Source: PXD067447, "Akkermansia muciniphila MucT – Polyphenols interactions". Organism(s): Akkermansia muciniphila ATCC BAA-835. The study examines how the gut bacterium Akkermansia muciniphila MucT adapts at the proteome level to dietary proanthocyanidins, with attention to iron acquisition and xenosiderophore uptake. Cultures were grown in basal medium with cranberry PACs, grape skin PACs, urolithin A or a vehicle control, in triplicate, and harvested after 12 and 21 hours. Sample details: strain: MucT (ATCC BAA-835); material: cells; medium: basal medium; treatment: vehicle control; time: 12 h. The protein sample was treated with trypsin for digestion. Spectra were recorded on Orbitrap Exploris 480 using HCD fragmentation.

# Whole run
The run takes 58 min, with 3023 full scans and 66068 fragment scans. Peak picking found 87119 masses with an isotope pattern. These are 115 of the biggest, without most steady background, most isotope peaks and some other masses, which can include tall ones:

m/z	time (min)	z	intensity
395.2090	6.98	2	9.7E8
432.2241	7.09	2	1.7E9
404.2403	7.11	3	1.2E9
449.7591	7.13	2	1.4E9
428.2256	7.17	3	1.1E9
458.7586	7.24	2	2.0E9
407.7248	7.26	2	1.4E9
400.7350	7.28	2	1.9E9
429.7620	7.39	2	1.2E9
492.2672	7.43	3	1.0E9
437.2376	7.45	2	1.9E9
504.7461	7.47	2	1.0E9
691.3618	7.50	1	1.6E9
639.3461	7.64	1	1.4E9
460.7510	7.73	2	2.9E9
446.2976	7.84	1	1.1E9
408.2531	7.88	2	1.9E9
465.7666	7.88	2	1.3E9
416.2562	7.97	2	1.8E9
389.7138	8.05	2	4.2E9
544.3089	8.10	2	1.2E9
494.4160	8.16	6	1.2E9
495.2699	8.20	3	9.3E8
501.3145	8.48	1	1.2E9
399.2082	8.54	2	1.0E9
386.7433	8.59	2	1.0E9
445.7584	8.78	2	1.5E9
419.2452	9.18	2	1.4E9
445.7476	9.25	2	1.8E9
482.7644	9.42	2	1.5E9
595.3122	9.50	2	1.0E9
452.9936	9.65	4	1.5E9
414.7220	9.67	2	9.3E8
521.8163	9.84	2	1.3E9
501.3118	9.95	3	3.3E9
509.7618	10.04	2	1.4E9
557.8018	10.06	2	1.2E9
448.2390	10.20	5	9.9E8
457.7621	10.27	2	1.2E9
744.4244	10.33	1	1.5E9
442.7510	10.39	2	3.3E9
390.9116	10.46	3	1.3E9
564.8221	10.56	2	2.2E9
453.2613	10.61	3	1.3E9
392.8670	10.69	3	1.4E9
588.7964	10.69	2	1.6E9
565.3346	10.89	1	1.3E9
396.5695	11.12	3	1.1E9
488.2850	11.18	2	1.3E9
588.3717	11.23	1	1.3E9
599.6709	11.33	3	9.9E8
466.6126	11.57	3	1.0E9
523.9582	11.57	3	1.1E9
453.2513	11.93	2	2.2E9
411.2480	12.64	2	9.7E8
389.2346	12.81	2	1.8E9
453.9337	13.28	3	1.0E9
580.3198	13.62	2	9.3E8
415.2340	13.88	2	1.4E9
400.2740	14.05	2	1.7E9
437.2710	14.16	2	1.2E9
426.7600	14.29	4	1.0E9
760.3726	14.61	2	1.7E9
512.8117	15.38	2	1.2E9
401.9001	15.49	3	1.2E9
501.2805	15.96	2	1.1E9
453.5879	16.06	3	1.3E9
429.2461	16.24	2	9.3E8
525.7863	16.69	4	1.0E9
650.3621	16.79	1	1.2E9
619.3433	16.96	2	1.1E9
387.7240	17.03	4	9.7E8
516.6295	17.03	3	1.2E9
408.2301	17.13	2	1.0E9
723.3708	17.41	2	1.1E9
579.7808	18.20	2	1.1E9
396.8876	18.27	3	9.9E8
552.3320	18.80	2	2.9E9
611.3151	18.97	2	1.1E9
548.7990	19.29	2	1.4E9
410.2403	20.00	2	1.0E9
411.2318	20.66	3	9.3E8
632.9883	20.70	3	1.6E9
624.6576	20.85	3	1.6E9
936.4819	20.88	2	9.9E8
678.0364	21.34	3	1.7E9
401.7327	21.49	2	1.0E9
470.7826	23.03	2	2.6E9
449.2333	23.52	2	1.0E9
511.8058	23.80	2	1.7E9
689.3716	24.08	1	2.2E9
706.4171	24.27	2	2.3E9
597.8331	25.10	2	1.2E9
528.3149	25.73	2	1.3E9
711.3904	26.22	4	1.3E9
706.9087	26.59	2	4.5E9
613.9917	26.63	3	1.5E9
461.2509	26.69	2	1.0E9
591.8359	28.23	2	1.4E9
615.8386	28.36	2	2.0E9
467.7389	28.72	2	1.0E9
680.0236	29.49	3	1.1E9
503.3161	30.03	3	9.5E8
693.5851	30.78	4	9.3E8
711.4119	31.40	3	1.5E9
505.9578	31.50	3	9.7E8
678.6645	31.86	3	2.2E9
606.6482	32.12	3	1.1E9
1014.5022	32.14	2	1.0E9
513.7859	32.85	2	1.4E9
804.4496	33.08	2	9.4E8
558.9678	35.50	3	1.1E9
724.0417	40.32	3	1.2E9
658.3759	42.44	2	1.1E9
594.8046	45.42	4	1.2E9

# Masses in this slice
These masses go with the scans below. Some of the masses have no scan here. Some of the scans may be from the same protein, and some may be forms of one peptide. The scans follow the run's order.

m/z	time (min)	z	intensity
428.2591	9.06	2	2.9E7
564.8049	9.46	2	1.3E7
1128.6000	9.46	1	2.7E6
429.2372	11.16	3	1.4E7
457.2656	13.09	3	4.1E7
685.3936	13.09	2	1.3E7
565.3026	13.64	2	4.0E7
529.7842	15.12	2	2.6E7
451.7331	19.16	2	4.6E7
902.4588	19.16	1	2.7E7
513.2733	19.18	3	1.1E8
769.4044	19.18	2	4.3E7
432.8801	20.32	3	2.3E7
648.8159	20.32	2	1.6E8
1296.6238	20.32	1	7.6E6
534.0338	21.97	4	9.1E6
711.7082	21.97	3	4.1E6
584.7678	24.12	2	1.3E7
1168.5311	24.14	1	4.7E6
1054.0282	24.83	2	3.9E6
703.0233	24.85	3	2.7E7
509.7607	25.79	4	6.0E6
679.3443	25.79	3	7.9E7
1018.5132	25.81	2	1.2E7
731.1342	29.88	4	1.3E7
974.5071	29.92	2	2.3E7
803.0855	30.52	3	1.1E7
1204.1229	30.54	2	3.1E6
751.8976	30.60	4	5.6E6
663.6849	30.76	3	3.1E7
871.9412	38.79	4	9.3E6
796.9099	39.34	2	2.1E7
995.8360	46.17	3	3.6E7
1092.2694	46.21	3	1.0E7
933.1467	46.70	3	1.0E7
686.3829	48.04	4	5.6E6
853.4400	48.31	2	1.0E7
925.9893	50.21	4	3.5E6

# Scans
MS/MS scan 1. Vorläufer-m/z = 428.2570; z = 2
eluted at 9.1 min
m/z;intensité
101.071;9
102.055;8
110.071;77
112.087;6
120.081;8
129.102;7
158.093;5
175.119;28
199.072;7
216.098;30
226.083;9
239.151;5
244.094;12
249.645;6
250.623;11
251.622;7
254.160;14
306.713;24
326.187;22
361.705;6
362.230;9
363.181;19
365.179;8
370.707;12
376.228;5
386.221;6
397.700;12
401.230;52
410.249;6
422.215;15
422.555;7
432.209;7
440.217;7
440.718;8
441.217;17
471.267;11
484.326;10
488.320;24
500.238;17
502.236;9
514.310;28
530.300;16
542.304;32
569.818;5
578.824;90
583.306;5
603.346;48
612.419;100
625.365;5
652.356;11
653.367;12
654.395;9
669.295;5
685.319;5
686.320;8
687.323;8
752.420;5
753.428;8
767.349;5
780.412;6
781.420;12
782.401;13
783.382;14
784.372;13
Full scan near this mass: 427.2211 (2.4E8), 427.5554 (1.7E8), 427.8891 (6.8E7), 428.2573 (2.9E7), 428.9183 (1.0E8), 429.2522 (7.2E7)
Peak assignments:
- 612.419: y(5)
- 216.098: a(2)
- 306.713: y(5)^2
- 244.094: b(2)
- 362.230: y(6)-18^2
- 226.083: b(2)-18
- 102.055: imm. E
- 440.217: b(4)
- 129.102: y(1)-18
- 112.087: imm. R-17
Proposed sequence: NEPVRLK, 0.35
Probable co-eluting peptide: RPFPPGQHGMR, 3+, precursor 427.22. Ions: y(1) 175.119, b(2) 254.160, y(3) 363.181, b(3) 401.230, y(4) 500.238, b(6) 652.356, y(6) 685.319, b(7) 780.412

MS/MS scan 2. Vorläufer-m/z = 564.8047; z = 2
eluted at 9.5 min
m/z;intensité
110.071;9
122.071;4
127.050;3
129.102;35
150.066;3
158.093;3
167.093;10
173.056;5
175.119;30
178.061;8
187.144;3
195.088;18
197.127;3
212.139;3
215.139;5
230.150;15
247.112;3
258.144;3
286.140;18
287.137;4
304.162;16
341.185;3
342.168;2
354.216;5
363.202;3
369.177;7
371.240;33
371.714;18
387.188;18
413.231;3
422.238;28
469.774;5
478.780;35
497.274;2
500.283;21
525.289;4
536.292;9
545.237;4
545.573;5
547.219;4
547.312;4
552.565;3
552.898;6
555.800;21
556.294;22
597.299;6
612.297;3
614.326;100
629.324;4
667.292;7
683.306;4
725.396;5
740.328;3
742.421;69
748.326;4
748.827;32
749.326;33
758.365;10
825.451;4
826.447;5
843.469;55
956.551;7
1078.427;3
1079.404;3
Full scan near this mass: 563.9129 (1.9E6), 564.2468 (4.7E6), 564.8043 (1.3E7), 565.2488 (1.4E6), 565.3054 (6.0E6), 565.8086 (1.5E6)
Peak assignments:
- 614.326: y(5)
- 742.421: y(6)
- 843.469: y(7)
- 478.780: y(8)^2
- 371.240: y(3)
- 175.119: y(1)
- 422.238: y(7)^2
- 556.294: p-17^2
- 500.283: y(4)
- 555.800: p-18^2
- 371.714: y(6)^2
- 286.140: b(3)
- 387.188: b(4)
- 230.150: int TK
- 758.365: b(7)
- 536.292: y(9)^2
- 956.551: y(8)
- 369.177: b(4)-18
- 597.299: y(5)-17
- 215.139: int LT
- 469.774: y(8)-18^2
- 826.447: y(7)-17
- 354.216: y(3)-17
- 173.056: b(2)
- 725.396: y(6)-17
- 629.324: b(6)
- 825.451: y(7)-18
- 363.202: y(6)-17^2
- 258.144: b(5)^2
- 212.139: int TK-18
- 187.144: int LT-28
- 612.297: b(6)-17
- 197.127: int PV
- 158.093: y(1)-17
- 413.231: y(7)-18^2
- 497.274: b(5)-18
Proposed sequence: GDLTKNEPVR, 0.99

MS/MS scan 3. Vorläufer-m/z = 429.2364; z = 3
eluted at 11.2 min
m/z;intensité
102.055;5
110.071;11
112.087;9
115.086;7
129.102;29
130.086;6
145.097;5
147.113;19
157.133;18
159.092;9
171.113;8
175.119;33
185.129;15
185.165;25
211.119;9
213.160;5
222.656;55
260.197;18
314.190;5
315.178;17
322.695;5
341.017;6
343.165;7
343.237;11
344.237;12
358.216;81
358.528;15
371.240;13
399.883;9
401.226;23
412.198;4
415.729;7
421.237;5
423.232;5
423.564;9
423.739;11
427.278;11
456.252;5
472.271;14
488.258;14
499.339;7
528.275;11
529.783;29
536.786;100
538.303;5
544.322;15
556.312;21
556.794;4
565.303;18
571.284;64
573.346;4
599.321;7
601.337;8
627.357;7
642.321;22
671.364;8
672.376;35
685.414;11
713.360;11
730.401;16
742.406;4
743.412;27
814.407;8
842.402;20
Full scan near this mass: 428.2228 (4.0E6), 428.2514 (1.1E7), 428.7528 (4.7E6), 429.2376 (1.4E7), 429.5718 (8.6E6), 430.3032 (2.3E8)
Peak assignments:
- 358.216: y(6)^2
- 571.284: b(5)
- 222.656: y(3)^2
- 175.119: y(1)
- 529.783: y(9)^2
- 642.321: b(6)
- 842.402: b(8)
- 315.178: a(3)
- 472.271: y(8)^2
- 713.360: b(7)
- 427.278: y(3)-17
- 423.564: p-17^3
- 211.119: b(2)-17
- 112.087: imm. R-17
- 814.407: a(8)
- 627.357: y(5)-17
- 599.321: y(10)-17^2
- 415.729: y(7)^2
- 102.055: imm. E
- 314.190: y(2)-17
- 322.695: y(5)^2
- 456.252: b(4)
- 423.232: p-18^3
- 573.346: y(4)
Proposed sequence: ARDLDAAEIRR, 0.99

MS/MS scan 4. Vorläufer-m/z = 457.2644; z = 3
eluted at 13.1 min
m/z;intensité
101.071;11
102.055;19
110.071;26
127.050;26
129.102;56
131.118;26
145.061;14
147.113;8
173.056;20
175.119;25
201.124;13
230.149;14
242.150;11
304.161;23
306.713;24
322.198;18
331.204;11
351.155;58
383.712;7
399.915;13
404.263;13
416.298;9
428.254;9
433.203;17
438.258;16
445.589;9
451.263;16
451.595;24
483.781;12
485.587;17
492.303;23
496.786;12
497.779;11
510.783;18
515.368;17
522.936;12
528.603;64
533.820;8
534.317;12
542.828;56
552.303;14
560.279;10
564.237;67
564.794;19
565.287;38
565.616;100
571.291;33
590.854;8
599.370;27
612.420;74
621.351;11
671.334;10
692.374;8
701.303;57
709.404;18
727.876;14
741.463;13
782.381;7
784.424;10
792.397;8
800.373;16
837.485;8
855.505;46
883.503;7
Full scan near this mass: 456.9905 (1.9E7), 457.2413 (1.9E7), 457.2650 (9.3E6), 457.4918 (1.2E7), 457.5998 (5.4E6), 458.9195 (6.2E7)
Relative to scan 2, this peptide measures about 241.18 Da heavier. Recurring here: that scan's b(2). Moved by the same mass, divided by the ion's charge: that scan's y(1) to 416.298 (y(3) here), y(3) to 612.420 (y(5) here), y(4) to 741.463 (y(6) here), y(5) to 855.505 (y(7) here), y(6)^2 to 492.303 (y(8)^2 here).
Peak assignments:
- 612.420: y(5)
- 129.102: y(1)-18
- 542.828: y(9)^2
- 855.505: y(7)
- 599.370: y(10)^2
- 306.713: y(5)^2
- 451.595: p-18^3 M+1
- 492.303: y(8)^2
- 173.056: b(2)
- 102.055: imm. E
- 515.368: y(4)
- 451.263: p-18^3
- 438.258: y(11)^3
- 145.061: a(2)
- 741.463: y(6)
- 399.915: y(10)^3
- 534.317: y(9)-17^2
- 416.298: y(3)
- 428.254: y(7)^2
- 533.820: y(9)-18^2
- 147.113: y(1)
- 590.854: y(10)-17^2
Proposed sequence: GDLTKNEPVRLK, 0.99

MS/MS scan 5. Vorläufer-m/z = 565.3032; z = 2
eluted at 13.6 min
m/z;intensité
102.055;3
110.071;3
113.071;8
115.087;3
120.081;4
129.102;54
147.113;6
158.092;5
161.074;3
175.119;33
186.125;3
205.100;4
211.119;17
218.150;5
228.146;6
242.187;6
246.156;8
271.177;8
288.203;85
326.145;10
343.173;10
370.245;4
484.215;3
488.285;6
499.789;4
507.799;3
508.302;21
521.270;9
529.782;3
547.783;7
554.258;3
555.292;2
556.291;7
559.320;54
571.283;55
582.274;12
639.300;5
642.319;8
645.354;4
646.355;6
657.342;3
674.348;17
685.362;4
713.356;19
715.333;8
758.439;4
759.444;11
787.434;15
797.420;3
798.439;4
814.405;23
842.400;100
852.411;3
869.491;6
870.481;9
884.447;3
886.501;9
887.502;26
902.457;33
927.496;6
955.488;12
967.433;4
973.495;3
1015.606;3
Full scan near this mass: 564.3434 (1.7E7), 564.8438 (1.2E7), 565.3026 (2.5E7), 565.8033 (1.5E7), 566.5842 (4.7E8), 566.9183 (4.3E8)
Relative to scan 3, this peptide measures about 156.10 Da lighter. Shared peaks include that scan's b(5), b(6), b(7), b(8) and y(1).
Peak assignments:
- 842.400: b(8)
- 288.203: y(2)
- 571.283: b(5)
- 559.320: y(5)
- 902.457: y(8)
- 175.119: y(1)
- 814.405: a(8)
- 713.356: b(7)
- 674.348: y(6)
- 211.119: b(2)-17
- 787.434: y(7)
- 955.488: b(9)
- 326.145: b(3)-17
- 343.173: b(3)
- 521.270: y(9)-17^2
- 642.319: b(6)
- 271.177: y(2)-17
- 556.291: p-18^2
- 228.146: b(2)
- 488.285: y(4)
- 158.092: y(1)-17
- 685.362: a(7)
- 884.447: y(8)-18
- 102.055: imm. E
- 529.782: y(9)^2
- 554.258: b(5)-17
Proposed sequence: ARDLDAAEIR, 0.99
Probable co-eluting peptide: IKQINEALAK, 2+, precursor 564.34. Ions: y(1) 147.113, y(2) 218.150, b(2) 242.187, b(3) 370.245, y(6) 645.354, y(7) 758.439, y(8) 886.501

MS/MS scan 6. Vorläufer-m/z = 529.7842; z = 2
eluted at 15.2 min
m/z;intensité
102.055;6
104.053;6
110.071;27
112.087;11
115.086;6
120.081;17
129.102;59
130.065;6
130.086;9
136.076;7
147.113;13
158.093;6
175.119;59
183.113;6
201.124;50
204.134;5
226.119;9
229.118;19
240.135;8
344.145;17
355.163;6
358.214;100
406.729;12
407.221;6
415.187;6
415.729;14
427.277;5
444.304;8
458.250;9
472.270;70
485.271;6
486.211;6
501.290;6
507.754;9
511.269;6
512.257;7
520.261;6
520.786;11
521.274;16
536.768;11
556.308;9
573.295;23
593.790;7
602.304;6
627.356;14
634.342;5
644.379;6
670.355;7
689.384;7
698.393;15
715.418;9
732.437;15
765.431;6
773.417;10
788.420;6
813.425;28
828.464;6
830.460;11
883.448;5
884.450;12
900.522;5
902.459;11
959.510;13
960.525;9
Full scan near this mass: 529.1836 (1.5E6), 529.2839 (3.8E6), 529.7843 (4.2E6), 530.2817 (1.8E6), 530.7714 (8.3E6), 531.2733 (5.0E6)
Relative to scan 3, this peptide measures about 227.13 Da lighter. Recurring here: that scan's y(1), y(6)^2, y(7)^2 and y(8)^2. Shifted by that mass: scan 3's b(4) to 229.118 (b(2) here), b(5) to 344.145 (b(3) here), b(6) to 415.187 (b(4) here).
Peak assignments:
- 358.214: y(6)^2
- 472.270: y(8)^2
- 175.119: y(1)
- 201.124: a(2)
- 813.425: y(7)-17
- 229.118: b(2)
- 344.145: b(3)
- 521.274: p-17^2
- 698.393: y(6)-17
- 627.356: y(5)-17
- 415.729: y(7)^2
- 406.729: y(7)-18^2
- 884.450: b(8)
- 830.460: y(7)
- 520.786: p-18^2
- 112.087: imm. R-17
- 715.418: y(6)
- 444.304: y(3)
- 415.187: b(4)
- 102.055: imm. E
- 158.093: y(1)-17
- 644.379: y(5)
- 407.221: y(7)-17^2
- 486.211: b(5)
- 427.277: y(3)-17
Proposed sequence: DLDAAEIRR, 0.99

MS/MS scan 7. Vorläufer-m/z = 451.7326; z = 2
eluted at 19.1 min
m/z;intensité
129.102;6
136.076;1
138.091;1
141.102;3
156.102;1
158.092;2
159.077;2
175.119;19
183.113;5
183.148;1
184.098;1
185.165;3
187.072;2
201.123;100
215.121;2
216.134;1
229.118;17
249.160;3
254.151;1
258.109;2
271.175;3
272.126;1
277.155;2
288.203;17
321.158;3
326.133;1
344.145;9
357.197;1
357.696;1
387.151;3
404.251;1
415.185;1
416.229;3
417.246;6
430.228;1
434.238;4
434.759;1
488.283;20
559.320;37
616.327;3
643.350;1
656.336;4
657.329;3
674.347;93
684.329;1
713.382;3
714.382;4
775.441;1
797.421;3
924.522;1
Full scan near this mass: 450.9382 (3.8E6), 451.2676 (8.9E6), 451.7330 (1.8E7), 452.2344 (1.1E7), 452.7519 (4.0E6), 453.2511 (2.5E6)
Compared with scan 6, this peptide measures about 156.10 Da lighter. Recurring here: that scan's b(2), b(3), b(4) and y(1). Shifted by that mass: that scan's y(3) to 288.203 (y(2) here), y(5) to 488.283 (y(4) here), y(6) to 559.320 (y(5) here), y(7) to 674.347 (y(6) here).
Peak assignments:
- 201.123: a(2)
- 674.347: y(6)
- 559.320: y(5)
- 488.283: y(4)
- 175.119: y(1)
- 288.203: y(2)
- 229.118: b(2)
- 344.145: b(3)
- 417.246: y(3)
- 656.336: y(6)-18
- 387.151: int DAAE
- 271.175: y(2)-17
- 158.092: y(1)-17
- 187.072: int DA
- 159.077: int DA-28
- 258.109: int DAA
- 326.133: b(3)-18
- 415.185: b(4)
- 272.126: int AAE
Proposed sequence: DLDAAEIR, 0.99

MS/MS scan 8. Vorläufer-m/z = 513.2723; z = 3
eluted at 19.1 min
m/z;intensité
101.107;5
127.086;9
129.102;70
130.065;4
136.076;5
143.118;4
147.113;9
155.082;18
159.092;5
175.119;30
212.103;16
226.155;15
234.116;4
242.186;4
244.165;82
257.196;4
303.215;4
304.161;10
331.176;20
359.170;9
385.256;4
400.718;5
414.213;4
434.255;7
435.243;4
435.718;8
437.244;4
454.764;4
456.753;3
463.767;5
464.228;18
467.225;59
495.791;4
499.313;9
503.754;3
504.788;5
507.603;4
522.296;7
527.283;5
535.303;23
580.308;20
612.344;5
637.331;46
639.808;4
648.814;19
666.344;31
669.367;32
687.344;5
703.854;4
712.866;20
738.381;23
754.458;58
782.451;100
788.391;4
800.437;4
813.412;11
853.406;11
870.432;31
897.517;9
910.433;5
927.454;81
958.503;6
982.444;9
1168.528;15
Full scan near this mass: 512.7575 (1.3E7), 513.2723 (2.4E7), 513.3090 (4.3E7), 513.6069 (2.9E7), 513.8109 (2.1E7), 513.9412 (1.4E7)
Peak assignments:
- 467.225: y(3)
- 637.331: y(5)
- 175.119: y(1)
- 738.381: y(6)
- 712.866: y(11)^2
- 580.308: y(4)
- 648.814: y(10)^2
- 1168.528: y(9)
- 853.406: y(7)
- 304.161: y(2)
- 982.444: y(8)
- 958.503: b(8)
- 400.718: b(6)^2
- 159.092: imm. W
- 136.076: imm. Y
- 101.107: imm. K
- 639.808: y(10)-18^2
- 800.437: b(6)
- 242.186: b(2)
- 703.854: y(11)-18^2
- 234.116: y(3)^2
Proposed sequence: LKKWEDTGLYER, 0.99

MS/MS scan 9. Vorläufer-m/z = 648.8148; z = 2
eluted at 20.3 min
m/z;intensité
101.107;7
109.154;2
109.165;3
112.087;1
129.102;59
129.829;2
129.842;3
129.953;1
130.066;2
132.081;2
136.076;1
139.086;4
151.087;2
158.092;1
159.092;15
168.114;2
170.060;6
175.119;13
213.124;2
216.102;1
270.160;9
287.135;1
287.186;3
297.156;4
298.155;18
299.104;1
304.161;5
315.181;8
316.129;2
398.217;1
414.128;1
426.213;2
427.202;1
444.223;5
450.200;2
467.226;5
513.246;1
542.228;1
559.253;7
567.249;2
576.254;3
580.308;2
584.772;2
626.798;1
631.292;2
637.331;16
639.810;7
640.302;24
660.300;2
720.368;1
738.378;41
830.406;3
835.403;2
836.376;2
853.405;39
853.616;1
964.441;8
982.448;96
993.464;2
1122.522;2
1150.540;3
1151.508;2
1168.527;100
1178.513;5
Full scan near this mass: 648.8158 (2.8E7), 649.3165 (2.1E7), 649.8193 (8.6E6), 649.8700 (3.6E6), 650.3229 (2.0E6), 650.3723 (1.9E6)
Relative to scan 8, the neutral mass is about 241.18 Da lighter. Shared peaks include that scan's y(2), y(3), y(4), y(5), y(6), y(7), y(8) and y(9). Moved by the same mass: that scan's b(6) to 559.253 (b(4) here).
Peak assignments:
- 1168.527: y(9)
- 982.448: y(8)
- 738.378: y(6)
- 853.405: y(7)
- 640.302: p-17^2
- 298.155: b(2)-17
- 637.331: y(5)
- 159.092: imm. W
- 175.119: y(1)
- 964.441: y(8)-18
- 315.181: b(2)
- 559.253: b(4)
- 101.107: a(1)
- 639.810: p-18^2
- 304.161: y(2)
- 467.226: y(3)
- 444.223: b(3)
- 830.406: b(7)
- 576.254: y(9)-17^2
- 287.186: a(2)
- 316.129: int WE
- 450.200: y(3)-17
- 426.213: b(3)-18
- 580.308: y(4)
- 993.464: b(8)
- 1151.508: y(9)-17
- 660.300: b(5)
- 584.772: y(9)^2
- 1122.522: b(9)
- 835.403: y(7)-18
- 836.376: y(7)-17
- 136.076: imm. Y
- 427.202: y(7)^2
- 112.087: imm. R-17
- 542.228: b(4)-17
- 287.135: y(2)-17
- 720.368: y(6)-18
- 158.092: y(1)-17
Proposed sequence: KWEDTGLYER, 0.99

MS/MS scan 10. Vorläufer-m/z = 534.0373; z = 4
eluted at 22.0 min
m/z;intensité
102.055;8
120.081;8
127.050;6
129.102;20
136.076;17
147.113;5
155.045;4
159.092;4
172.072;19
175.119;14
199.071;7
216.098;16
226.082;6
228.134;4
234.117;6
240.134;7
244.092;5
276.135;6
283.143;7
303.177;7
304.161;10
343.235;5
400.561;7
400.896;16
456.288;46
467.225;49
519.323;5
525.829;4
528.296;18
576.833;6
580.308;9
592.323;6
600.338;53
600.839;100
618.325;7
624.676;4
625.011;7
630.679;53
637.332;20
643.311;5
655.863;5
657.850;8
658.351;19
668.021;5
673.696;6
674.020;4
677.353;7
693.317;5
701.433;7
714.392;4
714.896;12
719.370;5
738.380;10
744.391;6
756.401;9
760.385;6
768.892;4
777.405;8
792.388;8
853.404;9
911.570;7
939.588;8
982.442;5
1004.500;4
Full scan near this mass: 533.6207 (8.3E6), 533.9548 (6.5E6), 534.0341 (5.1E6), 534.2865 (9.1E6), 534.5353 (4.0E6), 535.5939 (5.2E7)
Against scan 8, the neutral mass is about 595.33 Da heavier. Shared peaks include that scan's y(2), y(3), y(3)^2, y(4), y(5), y(6), y(7) and y(8).
Peak assignments:
- 630.679: y(15)^3
- 467.225: y(3)
- 637.332: y(5)
- 136.076: imm. Y
- 216.098: a(2)
- 175.119: y(1)
- 304.161: y(2)
- 738.380: y(6)
- 853.404: y(7)
- 580.308: y(4)
- 102.055: imm. E
- 777.405: b(13)^2
- 226.082: b(2)-18
- 673.696: y(16)^3
- 234.117: y(3)^2
- 244.092: b(2)
- 982.442: y(8)
- 159.092: imm. W
- 768.892: b(13)-17^2
Proposed sequence: NEPVRLKKWEDTGLYER, 0.90

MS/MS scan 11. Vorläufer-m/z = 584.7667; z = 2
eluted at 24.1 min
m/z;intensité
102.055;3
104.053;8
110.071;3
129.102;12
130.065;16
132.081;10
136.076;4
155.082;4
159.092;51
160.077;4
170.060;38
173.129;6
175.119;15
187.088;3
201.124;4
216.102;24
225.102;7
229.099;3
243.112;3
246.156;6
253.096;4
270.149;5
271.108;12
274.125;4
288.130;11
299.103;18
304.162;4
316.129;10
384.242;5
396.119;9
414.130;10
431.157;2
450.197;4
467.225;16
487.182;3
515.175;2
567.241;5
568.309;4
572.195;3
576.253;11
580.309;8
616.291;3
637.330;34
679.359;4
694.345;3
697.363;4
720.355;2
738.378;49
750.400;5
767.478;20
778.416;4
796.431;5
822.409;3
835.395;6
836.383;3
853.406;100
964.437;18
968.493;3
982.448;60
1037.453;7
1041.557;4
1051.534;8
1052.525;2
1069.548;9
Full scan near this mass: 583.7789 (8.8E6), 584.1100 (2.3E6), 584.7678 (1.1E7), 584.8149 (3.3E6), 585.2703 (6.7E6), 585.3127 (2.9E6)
Against scan 9, the neutral mass is about 128.10 Da lighter. The peaks in common include that scan's y(1), y(2), y(3), y(4), y(5), y(6), y(7) and y(8). Moved by the same mass: that scan's b(3) to 316.129 (b(2) here), b(4) to 431.157 (b(3) here).
Peak assignments:
- 853.406: y(7)
- 982.448: y(8)
- 159.092: imm. W
- 738.378: y(6)
- 637.330: y(5)
- 964.437: y(8)-18
- 467.225: y(3)
- 175.119: y(1)
- 576.253: p-17^2
- 316.129: b(2)
- 580.309: y(4)
- 835.395: y(7)-18
- 304.162: y(2)
- 136.076: imm. Y
- 450.197: y(3)-17
- 836.383: y(7)-17
- 102.055: imm. E
- 431.157: b(3)
Proposed sequence: WEDTGLYER, 0.99

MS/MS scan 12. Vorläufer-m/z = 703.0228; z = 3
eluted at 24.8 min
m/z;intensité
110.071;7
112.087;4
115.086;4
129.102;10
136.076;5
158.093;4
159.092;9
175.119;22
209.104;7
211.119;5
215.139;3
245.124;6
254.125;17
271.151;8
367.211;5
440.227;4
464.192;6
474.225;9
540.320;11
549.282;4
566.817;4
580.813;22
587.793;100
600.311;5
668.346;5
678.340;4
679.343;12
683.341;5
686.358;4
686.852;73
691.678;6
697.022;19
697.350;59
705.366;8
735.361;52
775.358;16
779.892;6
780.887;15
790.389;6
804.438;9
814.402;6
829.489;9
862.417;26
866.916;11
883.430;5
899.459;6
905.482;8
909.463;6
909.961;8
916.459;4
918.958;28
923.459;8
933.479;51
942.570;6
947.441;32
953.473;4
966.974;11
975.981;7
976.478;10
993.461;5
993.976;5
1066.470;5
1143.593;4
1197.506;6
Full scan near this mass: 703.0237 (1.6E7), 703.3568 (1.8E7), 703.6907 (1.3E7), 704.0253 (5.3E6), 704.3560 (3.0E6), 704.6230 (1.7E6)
Peak assignments:
- 587.793: y(9)^2
- 686.852: b(12)^2
- 697.350: p-17^3
- 735.361: y(5)
- 933.479: b(8)
- 947.441: y(7)
- 918.958: y(15)^2
- 862.417: y(14)^2
- 580.813: b(10)^2
- 175.119: y(1)
- 697.022: p-18^3
- 254.125: b(2)-17
- 780.887: y(13)^2
- 966.974: b(16)^2
- 866.916: b(14)^2
- 804.438: b(7)
- 159.092: imm. W
- 474.225: y(7)^2
- 271.151: b(2)
- 923.459: b(15)^2
- 705.366: b(6)
- 905.482: a(8)
- 909.961: y(15)-18^2
- 245.124: y(2)-17
- 779.892: b(13)^2
- 367.211: b(3)-17
- 136.076: imm. Y
- 158.093: y(1)-17
- 1143.593: b(10)-17
- 440.227: int ARPD
- 678.340: b(12)-17^2
- 112.087: imm. R-17
- 549.282: y(4)
- 916.459: b(8)-17
Proposed sequence: NRIYGTVEARPDWC(pam)ISR, 0.90

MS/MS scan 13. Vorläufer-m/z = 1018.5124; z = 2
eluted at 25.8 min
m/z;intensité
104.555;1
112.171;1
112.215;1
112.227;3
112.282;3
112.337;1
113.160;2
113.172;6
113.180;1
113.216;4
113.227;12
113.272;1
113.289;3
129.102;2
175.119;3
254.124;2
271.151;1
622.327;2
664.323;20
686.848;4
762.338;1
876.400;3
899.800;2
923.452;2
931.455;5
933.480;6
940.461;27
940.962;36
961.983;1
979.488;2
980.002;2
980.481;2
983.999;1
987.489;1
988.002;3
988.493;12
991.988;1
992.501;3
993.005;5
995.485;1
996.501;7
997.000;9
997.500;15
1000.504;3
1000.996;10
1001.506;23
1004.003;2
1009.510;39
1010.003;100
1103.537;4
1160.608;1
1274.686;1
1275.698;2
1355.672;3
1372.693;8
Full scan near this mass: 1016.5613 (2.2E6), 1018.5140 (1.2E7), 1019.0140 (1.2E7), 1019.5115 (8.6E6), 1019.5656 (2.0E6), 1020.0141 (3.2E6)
Compared with scan 12, this peptide measures about 71.04 Da lighter. The peaks in common include that scan's b(2), b(8), b(12)^2 and y(1). Shifted by that mass, divided by the ion's charge: scan 12's b(16)^2 to 931.455, y(5) to 664.323, y(7) to 876.400.
Peak assignments:
- 1010.003: p-17^2
- 1009.510: p-18^2
- 664.323: y(5)
- 1372.693: b(12)
- 933.480: b(8)
- 931.455: b(16)^2
- 686.848: b(12)^2
- 1103.537: y(9)
- 175.119: y(1)
- 1355.672: b(12)-17
- 876.400: y(7)
- 254.124: b(2)-17
- 271.151: b(2)
- 1160.608: b(10)
- 987.489: b(9)-17
Proposed sequence: NRIYGTVEARPDWCISR, 0.90

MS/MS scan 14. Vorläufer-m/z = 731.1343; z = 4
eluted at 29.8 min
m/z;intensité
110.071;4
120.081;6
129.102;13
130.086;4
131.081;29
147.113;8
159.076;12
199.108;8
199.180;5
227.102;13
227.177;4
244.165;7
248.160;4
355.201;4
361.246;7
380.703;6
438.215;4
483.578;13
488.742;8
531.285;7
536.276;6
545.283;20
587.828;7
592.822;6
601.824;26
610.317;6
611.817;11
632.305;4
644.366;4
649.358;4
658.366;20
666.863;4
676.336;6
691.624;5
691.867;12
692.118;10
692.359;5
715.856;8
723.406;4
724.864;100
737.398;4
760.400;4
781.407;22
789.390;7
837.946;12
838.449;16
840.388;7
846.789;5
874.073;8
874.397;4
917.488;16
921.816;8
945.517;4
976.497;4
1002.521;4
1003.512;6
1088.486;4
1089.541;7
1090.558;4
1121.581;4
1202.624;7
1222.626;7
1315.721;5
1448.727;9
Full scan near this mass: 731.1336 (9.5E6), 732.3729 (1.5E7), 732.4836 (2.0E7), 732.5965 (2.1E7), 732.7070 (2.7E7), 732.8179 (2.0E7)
Peak assignments:
- 724.864: y(13)^2
- 131.081: a(2)
- 781.407: y(14)^2
- 838.449: y(15)^2 M+1
- 917.488: y(8)
- 227.102: int PE
- 483.578: y(13)^3
- 129.102: y(1)-18
- 837.946: y(15)^2
- 159.076: b(2)
- 611.817: y(11)^2
- 1448.727: y(13)
- 921.816: y(24)^3
- 199.108: int PE-28
- 147.113: y(1)
- 715.856: y(13)-18^2
- 361.246: y(3)
- 1222.626: y(11)
- 676.336: y(12)^2
- 120.081: imm. F
- 199.180: int IL-28
- 248.160: y(2)
- 1121.581: y(10)
- 737.398: b(13)^2
- 760.400: int PEKNYK
- 632.305: int PEKNY
- 130.086: y(1)-17
- 227.177: int IL
- 1002.521: y(18)^2
Proposed sequence: SAPEKNYKDTILLPETGFPMRGDLTK, 0.90
Probable co-eluting peptide: SRPVRKEDLEQFDLIVGMDRENLR, 4+, precursor 729.64. Ions: y(4) 531.285, y(9) 1089.541, y(10) 1202.624, y(11) 1315.721

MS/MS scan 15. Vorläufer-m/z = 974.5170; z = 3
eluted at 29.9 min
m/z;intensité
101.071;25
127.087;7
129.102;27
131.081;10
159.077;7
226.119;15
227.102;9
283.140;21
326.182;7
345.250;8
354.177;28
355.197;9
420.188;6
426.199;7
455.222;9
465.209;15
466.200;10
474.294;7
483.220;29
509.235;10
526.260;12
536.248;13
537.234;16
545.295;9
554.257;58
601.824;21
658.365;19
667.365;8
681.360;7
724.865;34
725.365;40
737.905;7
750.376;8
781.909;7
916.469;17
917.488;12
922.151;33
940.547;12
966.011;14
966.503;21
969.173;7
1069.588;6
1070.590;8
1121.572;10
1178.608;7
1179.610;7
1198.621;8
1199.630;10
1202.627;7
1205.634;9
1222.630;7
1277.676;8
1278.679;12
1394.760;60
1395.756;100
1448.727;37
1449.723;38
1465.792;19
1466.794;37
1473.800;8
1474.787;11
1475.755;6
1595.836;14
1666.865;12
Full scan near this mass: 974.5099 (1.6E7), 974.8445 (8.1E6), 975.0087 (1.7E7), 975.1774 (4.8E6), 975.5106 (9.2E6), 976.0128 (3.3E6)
The same neutral mass as scan 14, in a different charge state and at about the same time. Shared peaks include that scan's b(2), y(8), y(10), y(11), y(13) and y(13)^2.
Peak assignments:
- 725.365: y(13)^2 M+1
- 1449.723: y(13) M+1
- 1448.727: y(13)
- 724.865: y(13)^2
- 129.102: y(1)-18
- 917.488: y(8)
- 1121.572: y(10)
- 131.081: a(2)
- 1473.800: b(13)
- 1222.630: y(11)
- 159.077: b(2)
Proposed sequence: SAPEKNYKDTILLPETGFPMRGDLTK, 0.60

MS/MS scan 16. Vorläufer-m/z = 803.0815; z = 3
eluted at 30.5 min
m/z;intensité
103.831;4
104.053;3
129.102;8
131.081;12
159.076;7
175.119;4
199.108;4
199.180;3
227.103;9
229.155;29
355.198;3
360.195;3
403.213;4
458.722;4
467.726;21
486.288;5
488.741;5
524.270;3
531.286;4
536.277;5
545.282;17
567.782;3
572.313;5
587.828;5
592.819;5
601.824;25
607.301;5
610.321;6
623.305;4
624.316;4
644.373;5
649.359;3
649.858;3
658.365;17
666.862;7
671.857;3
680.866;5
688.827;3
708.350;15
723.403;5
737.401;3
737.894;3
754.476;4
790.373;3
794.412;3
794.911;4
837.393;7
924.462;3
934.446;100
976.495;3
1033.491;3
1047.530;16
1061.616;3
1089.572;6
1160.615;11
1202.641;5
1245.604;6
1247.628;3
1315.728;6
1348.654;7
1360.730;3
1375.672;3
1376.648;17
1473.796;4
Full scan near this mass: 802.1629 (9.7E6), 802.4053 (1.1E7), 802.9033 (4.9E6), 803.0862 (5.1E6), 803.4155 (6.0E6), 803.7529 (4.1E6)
Relative to scan 14, this peptide measures about 514.29 Da lighter. Recurring here: scan 14's b(2) and b(13)^2. Shifted by that mass, divided by the ion's charge: scan 14's y(8) to 403.213 (y(3) here), y(10) to 607.301 (y(5) here), y(11) to 708.350 (y(6) here), y(13) to 934.446 (y(8) here), y(13)^2 to 467.726 (y(8)^2 here).
Peak assignments:
- 934.446: y(8)
- 467.726: y(8)^2
- 1047.530: y(9)
- 708.350: y(6)
- 131.081: a(2)
- 1160.615: y(10)
- 227.103: int PE
- 159.076: b(2)
- 837.393: y(7)
- 680.866: b(12)^2
- 607.301: y(5)
- 175.119: y(1)
- 458.722: y(8)-18^2
- 1473.796: b(13)
- 199.108: int PE-28
- 624.316: b(11)^2
- 403.213: y(3)
- 524.270: y(9)^2
- 355.198: int PEK
- 104.053: imm. M
- 1033.491: b(9)
- 1247.628: b(11)
- 790.373: b(7)
- 737.401: b(13)^2
- 671.857: b(12)-18^2
Proposed sequence: SAPEKNYKDTILLPETGFPMR, 0.99

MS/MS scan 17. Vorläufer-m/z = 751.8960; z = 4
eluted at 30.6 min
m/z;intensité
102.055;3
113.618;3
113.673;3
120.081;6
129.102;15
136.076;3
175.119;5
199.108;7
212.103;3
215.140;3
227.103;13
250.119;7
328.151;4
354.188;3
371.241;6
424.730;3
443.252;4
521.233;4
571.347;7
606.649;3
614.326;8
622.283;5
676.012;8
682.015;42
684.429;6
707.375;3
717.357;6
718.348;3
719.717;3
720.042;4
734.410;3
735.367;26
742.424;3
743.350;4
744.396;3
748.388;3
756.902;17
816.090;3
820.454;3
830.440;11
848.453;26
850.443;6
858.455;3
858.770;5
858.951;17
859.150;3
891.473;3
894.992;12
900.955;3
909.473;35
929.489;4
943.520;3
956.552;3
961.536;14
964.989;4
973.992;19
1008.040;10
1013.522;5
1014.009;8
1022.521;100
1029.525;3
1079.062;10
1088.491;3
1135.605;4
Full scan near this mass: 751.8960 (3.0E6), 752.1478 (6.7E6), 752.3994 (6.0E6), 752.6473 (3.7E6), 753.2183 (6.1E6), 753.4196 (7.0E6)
Against scan 2, the neutral mass is about 1875.96 Da heavier. Recurring here: that scan's y(1), y(3), y(5), y(6) and y(8).
Peak assignments:
- 1022.521: y(18)^2
- 682.015: y(18)^3
- 909.473: y(16)^2
- 848.453: b(7)
- 735.367: b(6)
- 973.992: y(17)^2
- 858.951: y(15)^2
- 756.902: y(13)^2
- 961.536: b(8)
- 227.103: int PE
- 830.440: y(14)^2
- 1079.062: y(19)^2
- 614.326: y(5)
- 1014.009: y(18)-17^2
- 250.119: a(2)
- 199.108: int PE-28
- 120.081: imm. F
- 371.241: y(3)
- 850.443: y(15)-17^2
- 717.357: b(6)-18
- 622.283: b(5)
- 175.119: y(1)
- 1013.522: y(18)-18^2
- 443.252: int DTIL
- 964.989: y(17)-18^2
- 328.151: int PET
- 521.233: b(4)
- 1135.605: y(20)^2
- 943.520: b(8)-18
- 136.076: imm. Y
- 719.717: y(19)^3
- 748.388: y(13)-17^2
- 742.424: y(6)
- 718.348: b(6)-17
- 900.955: y(16)-17^2
- 956.552: y(8)
- 102.055: imm. E
- 707.375: a(6)
- 820.454: a(7)
- 215.140: int TI
- 606.649: y(16)^3
- 424.730: b(7)^2
Proposed sequence: NYKDTILLPETGFPMRGDLTKNEPVR, 0.99

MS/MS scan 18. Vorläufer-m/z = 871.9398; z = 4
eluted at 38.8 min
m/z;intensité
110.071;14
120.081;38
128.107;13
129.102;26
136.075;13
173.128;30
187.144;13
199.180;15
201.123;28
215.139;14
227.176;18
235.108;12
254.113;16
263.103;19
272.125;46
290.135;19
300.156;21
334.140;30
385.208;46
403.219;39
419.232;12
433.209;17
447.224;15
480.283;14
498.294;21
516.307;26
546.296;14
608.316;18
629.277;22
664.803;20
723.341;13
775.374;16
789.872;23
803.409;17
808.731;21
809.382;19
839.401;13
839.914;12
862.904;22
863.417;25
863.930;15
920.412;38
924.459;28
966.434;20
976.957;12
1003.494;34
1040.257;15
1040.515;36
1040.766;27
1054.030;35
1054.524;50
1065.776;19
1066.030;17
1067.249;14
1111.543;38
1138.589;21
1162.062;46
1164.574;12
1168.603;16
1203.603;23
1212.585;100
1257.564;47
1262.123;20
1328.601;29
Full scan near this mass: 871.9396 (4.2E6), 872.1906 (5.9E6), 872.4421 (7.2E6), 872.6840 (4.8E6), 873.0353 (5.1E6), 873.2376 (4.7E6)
Peak assignments:
- 1212.585: y(24)^2
- 1054.524: y(21)^2 M+1
- 1257.564: y(12)
- 272.125: b(3)-18
- 385.208: b(4)-18
- 1162.062: y(23)^2
- 403.219: b(4)
- 1111.543: y(22)^2
- 120.081: imm. F
- 1054.030: y(21)^2
- 1003.494: y(20)^2
- 173.128: int VT-28
- 334.140: int ADF
- 1328.601: y(13)
- 924.459: y(18)^2
- 201.123: int VT
- 516.307: b(5)
- 789.872: y(15)^2
- 629.277: y(12)^2
- 808.731: y(24)^3
- 498.294: b(5)-18
- 300.156: int LAD
- 1262.123: y(25)^2
- 664.803: y(13)^2
- 966.434: y(9)
- 263.103: int DF
- 290.135: b(3)
- 608.316: y(5)
- 227.176: int II
- 433.209: int ADFV
- 199.180: int II-28
- 447.224: int LADF
- 215.139: int TI
- 110.071: imm. H
- 723.341: y(6)
- 839.401: y(16)^2
- 187.144: int TI-28
- 136.075: imm. Y
- 235.108: int DF-28
Proposed sequence: TSTIILADFVTTDTGTGIVHIAPGHGADDYNVGR, 0.99

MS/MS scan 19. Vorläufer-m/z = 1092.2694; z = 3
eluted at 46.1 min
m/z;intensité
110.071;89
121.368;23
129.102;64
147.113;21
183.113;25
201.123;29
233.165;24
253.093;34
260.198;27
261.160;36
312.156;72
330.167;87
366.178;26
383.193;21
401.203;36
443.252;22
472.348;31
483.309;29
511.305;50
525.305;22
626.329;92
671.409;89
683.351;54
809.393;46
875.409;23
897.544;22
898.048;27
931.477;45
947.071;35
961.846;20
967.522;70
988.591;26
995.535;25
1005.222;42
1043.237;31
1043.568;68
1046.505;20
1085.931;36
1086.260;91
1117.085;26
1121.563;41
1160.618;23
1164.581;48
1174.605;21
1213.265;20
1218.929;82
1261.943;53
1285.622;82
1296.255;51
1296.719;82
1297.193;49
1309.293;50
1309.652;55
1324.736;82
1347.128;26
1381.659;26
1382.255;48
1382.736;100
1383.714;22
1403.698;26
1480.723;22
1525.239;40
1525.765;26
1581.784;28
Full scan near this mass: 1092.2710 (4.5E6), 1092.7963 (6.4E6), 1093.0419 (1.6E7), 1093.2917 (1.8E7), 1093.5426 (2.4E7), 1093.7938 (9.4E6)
Peak assignments:
- 626.329: b(5)
- 1086.260: p-17^3
- 110.071: imm. H
- 1324.736: y(25)^2
- 967.522: y(27)^3
- 129.102: y(1)-18
- 683.351: b(6)
- 511.305: b(4)
- 1382.255: y(26)^2
- 809.393: b(15)^2
- 1005.222: y(28)^3
- 1085.931: p-18^3
- 261.160: b(2)
- 947.071: y(17)^2
- 472.348: y(4)
- 483.309: a(4)
- 260.198: y(2)
- 898.048: y(16)^2 M+1
- 1381.659: b(13)
- 366.178: int LHD
- 233.165: a(2)
- 897.544: y(16)^2
- 1480.723: b(14)
- 147.113: y(1)
Proposed sequence: FLLHDGPPFANGDVHMGTALNKILKDLVLK isolated at M+1, 0.85

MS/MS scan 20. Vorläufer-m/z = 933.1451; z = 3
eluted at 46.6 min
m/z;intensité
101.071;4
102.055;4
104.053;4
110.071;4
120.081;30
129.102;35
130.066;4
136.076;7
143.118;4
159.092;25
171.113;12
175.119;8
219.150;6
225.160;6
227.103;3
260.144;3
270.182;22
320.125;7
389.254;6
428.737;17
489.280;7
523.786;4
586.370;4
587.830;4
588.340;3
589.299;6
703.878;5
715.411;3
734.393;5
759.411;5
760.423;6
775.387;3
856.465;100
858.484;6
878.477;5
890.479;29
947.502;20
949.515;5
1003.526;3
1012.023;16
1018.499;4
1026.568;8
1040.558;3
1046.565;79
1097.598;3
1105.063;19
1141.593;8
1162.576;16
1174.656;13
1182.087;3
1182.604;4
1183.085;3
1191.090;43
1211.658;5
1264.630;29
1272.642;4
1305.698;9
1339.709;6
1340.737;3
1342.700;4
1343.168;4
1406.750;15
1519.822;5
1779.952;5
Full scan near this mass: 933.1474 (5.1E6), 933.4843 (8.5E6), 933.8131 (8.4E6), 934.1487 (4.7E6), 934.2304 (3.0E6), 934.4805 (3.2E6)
Peak assignments:
- 1046.565: y(9)
- 1191.090: y(20)^2
- 120.081: imm. F
- 890.479: y(15)^2
- 1264.630: y(21)^2
- 159.092: imm. W
- 270.182: b(3)
- 947.502: y(16)^2
- 1105.063: y(18)^2
- 1012.023: y(17)^2
- 1162.576: y(19)^2
- 1406.750: y(12)
- 1174.656: y(10)
- 171.113: b(2)
- 1305.698: y(11)
- 175.119: y(1)
- 136.076: imm. Y
- 320.125: int FGD
- 760.423: y(13)^2
- 589.299: b(6)
- 1519.822: y(13)
- 1779.952: y(15)
- 878.477: y(7)
- 703.878: y(12)^2
- 734.393: int PYLTMK
- 949.515: y(8)
- 586.370: y(5)
- 587.830: y(10)^2
- 104.053: imm. M
- 523.786: y(9)^2
- 143.118: a(2)
- 102.055: imm. E
- 1182.087: y(20)-18^2
- 715.411: y(6)
- 775.387: b(7)
- 260.144: int MK
Proposed sequence: LGVFGDWENPYLTMKPAYEANILR, 0.99

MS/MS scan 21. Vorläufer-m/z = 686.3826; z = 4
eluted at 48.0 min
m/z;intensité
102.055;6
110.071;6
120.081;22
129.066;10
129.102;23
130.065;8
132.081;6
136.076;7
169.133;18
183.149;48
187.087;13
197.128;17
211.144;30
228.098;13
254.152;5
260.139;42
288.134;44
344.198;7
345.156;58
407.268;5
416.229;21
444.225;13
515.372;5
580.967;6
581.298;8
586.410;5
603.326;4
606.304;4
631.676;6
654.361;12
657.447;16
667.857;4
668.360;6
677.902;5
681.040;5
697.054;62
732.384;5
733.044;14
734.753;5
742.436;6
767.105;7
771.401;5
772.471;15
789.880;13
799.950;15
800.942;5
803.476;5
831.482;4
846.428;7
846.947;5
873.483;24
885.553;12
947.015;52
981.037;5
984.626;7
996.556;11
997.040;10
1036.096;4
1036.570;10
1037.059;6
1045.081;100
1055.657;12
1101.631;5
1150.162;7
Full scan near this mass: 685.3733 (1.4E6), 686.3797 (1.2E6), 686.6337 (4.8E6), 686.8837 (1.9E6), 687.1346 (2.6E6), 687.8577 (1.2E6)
Peak assignments:
- 1045.081: y(19)^2
- 697.054: y(19)^3
- 345.156: b(3)
- 947.015: y(17)^2
- 183.149: int PL-28
- 288.134: b(2)
- 260.139: a(2)
- 211.144: int PL
- 873.483: y(16)^2
- 129.102: y(1)-18
- 120.081: imm. F
- 416.229: a(4)
- 169.133: int VP-28
- 197.128: int VP
- 657.447: y(6)
- 799.950: y(15)^2
- 772.471: y(7)
- 444.225: b(4)
- 885.553: y(8)
- 654.361: b(6)
- 1055.657: y(10)
- 996.556: y(18)^2
- 1036.570: y(19)-17^2
- 344.198: int PVF
- 767.105: y(21)^3
- 1150.162: y(21)^2
- 984.626: y(9)
- 742.436: y(14)^2
- 102.055: imm. E
- 631.676: y(17)^3
- 734.753: y(20)^3
- 1101.631: y(20)^2
- 407.268: int VPLP
- 586.410: y(5)
- 254.152: int GVP
- 515.372: y(4)
- 677.902: y(13)^2
Proposed sequence: TWGVPLPVFFDENGKAVLDAALVRK, 0.99

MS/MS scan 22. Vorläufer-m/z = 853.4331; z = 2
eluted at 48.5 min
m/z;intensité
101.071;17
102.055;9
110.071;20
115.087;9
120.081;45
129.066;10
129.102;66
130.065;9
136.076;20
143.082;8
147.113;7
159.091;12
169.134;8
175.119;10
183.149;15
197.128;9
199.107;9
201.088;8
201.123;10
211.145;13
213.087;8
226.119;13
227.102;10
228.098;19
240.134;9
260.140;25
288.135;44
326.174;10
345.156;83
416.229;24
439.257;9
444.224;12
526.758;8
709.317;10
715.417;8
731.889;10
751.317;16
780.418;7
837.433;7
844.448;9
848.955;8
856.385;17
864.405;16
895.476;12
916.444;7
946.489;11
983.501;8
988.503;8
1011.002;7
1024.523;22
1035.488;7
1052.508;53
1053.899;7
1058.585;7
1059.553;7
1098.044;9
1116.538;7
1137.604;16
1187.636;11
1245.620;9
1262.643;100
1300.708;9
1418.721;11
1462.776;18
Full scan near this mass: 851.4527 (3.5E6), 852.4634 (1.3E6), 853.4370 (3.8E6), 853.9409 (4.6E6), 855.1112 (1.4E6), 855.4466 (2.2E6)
Compared with scan 21, the neutral mass is about 1036.65 Da lighter. Recurring here: scan 21's b(2), b(3) and b(4). Shifted by that mass, divided by the ion's charge: that scan's y(19)^2 to 526.758 (y(9)^2 here).
Peak assignments:
- 1262.643: y(11)
- 345.156: b(3)
- 129.102: y(1)-18
- 1052.508: y(9)
- 120.081: imm. F
- 288.135: b(2)
- 260.140: a(2)
- 416.229: a(4)
- 856.385: y(7)
- 183.149: int PL-28
- 211.145: int PL
- 159.091: imm. W
- 444.224: b(4)
- 1418.721: y(13)
- 709.317: y(6)
- 197.128: int VP
- 102.055: imm. E
- 1245.620: y(11)-17
- 526.758: y(9)^2
- 169.134: int VP-28
- 1035.488: y(9)-17
- 147.113: y(1)
Proposed sequence: TWGVPLPVFFDENGK, 0.99

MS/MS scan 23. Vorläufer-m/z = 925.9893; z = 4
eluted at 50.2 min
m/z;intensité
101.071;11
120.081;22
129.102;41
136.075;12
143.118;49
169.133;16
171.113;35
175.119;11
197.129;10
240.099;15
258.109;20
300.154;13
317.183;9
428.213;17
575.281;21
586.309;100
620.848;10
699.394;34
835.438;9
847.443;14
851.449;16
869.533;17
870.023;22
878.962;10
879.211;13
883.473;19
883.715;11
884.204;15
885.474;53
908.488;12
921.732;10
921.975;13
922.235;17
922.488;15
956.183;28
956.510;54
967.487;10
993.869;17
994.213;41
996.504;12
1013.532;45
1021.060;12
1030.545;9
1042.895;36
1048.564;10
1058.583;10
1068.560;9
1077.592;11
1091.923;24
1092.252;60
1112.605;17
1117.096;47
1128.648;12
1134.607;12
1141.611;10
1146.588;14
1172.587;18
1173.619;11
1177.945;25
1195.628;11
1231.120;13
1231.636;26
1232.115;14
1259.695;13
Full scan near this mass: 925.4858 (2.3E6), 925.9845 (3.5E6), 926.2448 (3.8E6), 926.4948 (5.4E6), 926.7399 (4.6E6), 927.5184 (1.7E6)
Peak assignments:
- 586.309: y(5)
- 1092.252: y(27)^3 M+1
- 956.510: y(24)^3 M+1
- 885.474: y(7)
- 143.118: a(2)
- 1013.532: y(8)
- 1042.895: y(26)^3
- 171.113: b(2)
- 699.394: y(6)
- 956.183: y(24)^3
- 1091.923: y(27)^3
- 120.081: imm. F
- 575.281: b(5)
- 258.109: int EQ
- 883.473: y(22)^3
- 428.213: b(4)
- 993.869: y(25)^3
- 1112.605: y(9)
- 240.099: int EQ-18
- 922.488: b(16)-18^2
- 921.975: p-17^4 M+1
- 1231.120: b(21)^2
- 300.154: b(3)
- 1134.607: y(28)^3
- 996.504: y(8)-17
- 1173.619: b(20)^2
- 101.071: imm. Q
- 175.119: y(1)
- 620.848: y(10)^2
- 921.732: p-17^4
- 1068.560: y(18)^2
- 835.438: b(7)
Proposed sequence: AVEQFFISMDKLRPQALEEIDKVQWLPAWGR, 0.99

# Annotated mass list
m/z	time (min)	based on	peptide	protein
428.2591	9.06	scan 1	NEPVRLK (only a guess)	ileS, if the peptide is right
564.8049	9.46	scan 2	GDLTKNEPVR	ileS
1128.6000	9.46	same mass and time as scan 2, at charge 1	GDLTKNEPVR	ileS
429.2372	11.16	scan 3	ARDLDAAEIRR	ileS
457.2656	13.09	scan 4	GDLTKNEPVRLK	ileS
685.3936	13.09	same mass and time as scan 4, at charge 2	GDLTKNEPVRLK	ileS
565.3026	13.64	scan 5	ARDLDAAEIR	ileS
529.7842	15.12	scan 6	DLDAAEIRR	ileS
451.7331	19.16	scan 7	DLDAAEIR	ileS
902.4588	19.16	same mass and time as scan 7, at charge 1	DLDAAEIR	ileS
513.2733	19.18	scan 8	LKKWEDTGLYER	ileS
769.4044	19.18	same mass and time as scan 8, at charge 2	LKKWEDTGLYER	ileS
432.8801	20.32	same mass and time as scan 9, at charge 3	KWEDTGLYER	ileS
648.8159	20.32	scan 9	KWEDTGLYER	ileS
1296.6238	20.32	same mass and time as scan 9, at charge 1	KWEDTGLYER	ileS
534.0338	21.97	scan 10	NEPVRLKKWEDTGLYER	ileS
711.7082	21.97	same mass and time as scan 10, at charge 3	NEPVRLKKWEDTGLYER	ileS
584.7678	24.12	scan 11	WEDTGLYER	ileS
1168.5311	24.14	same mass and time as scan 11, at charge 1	WEDTGLYER	ileS
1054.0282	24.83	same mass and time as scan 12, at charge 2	NRIYGTVEARPDWC(pam)ISR	ileS
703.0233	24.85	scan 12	NRIYGTVEARPDWC(pam)ISR	ileS
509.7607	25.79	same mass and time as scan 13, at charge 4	NRIYGTVEARPDWCISR	ileS
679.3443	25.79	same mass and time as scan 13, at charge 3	NRIYGTVEARPDWCISR	ileS
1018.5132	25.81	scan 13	NRIYGTVEARPDWCISR	ileS
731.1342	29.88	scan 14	SAPEKNYKDTILLPETGFPMRGDLTK	ileS
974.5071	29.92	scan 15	SAPEKNYKDTILLPETGFPMRGDLTK (uncertain)	ileS, if the peptide is right
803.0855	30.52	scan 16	SAPEKNYKDTILLPETGFPMR	ileS
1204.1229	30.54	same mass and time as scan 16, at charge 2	SAPEKNYKDTILLPETGFPMR	ileS
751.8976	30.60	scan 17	NYKDTILLPETGFPMRGDLTKNEPVR	ileS
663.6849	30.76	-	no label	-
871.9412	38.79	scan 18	TSTIILADFVTTDTGTGIVHIAPGHGADDYNVGR	ileS
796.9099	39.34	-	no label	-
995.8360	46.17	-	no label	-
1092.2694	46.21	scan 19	FLLHDGPPFANGDVHMGTALNKILKDLVLK isolated at M+1	ileS
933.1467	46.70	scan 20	LGVFGDWENPYLTMKPAYEANILR	ileS
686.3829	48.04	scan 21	TWGVPLPVFFDENGKAVLDAALVRK	ileS
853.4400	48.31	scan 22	TWGVPLPVFFDENGK	ileS
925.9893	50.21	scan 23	AVEQFFISMDKLRPQALEEIDKVQWLPAWGR	ileS

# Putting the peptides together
- Scans 2, 3, 4, 5, 6, 7, 8, 9, 10, 11, 12, 13, 14, 16, 17, 18, 19, 20, 21, 22 and 23: 20 peptides of Isoleucine--tRNA ligase (ileS, B2UM84). These scans cover residues 2-44, 57-86, 116-126, 146-169, 310-343, 414-461 and 464-488 of its 909 residues. Scans 1 and 15 may belong here too.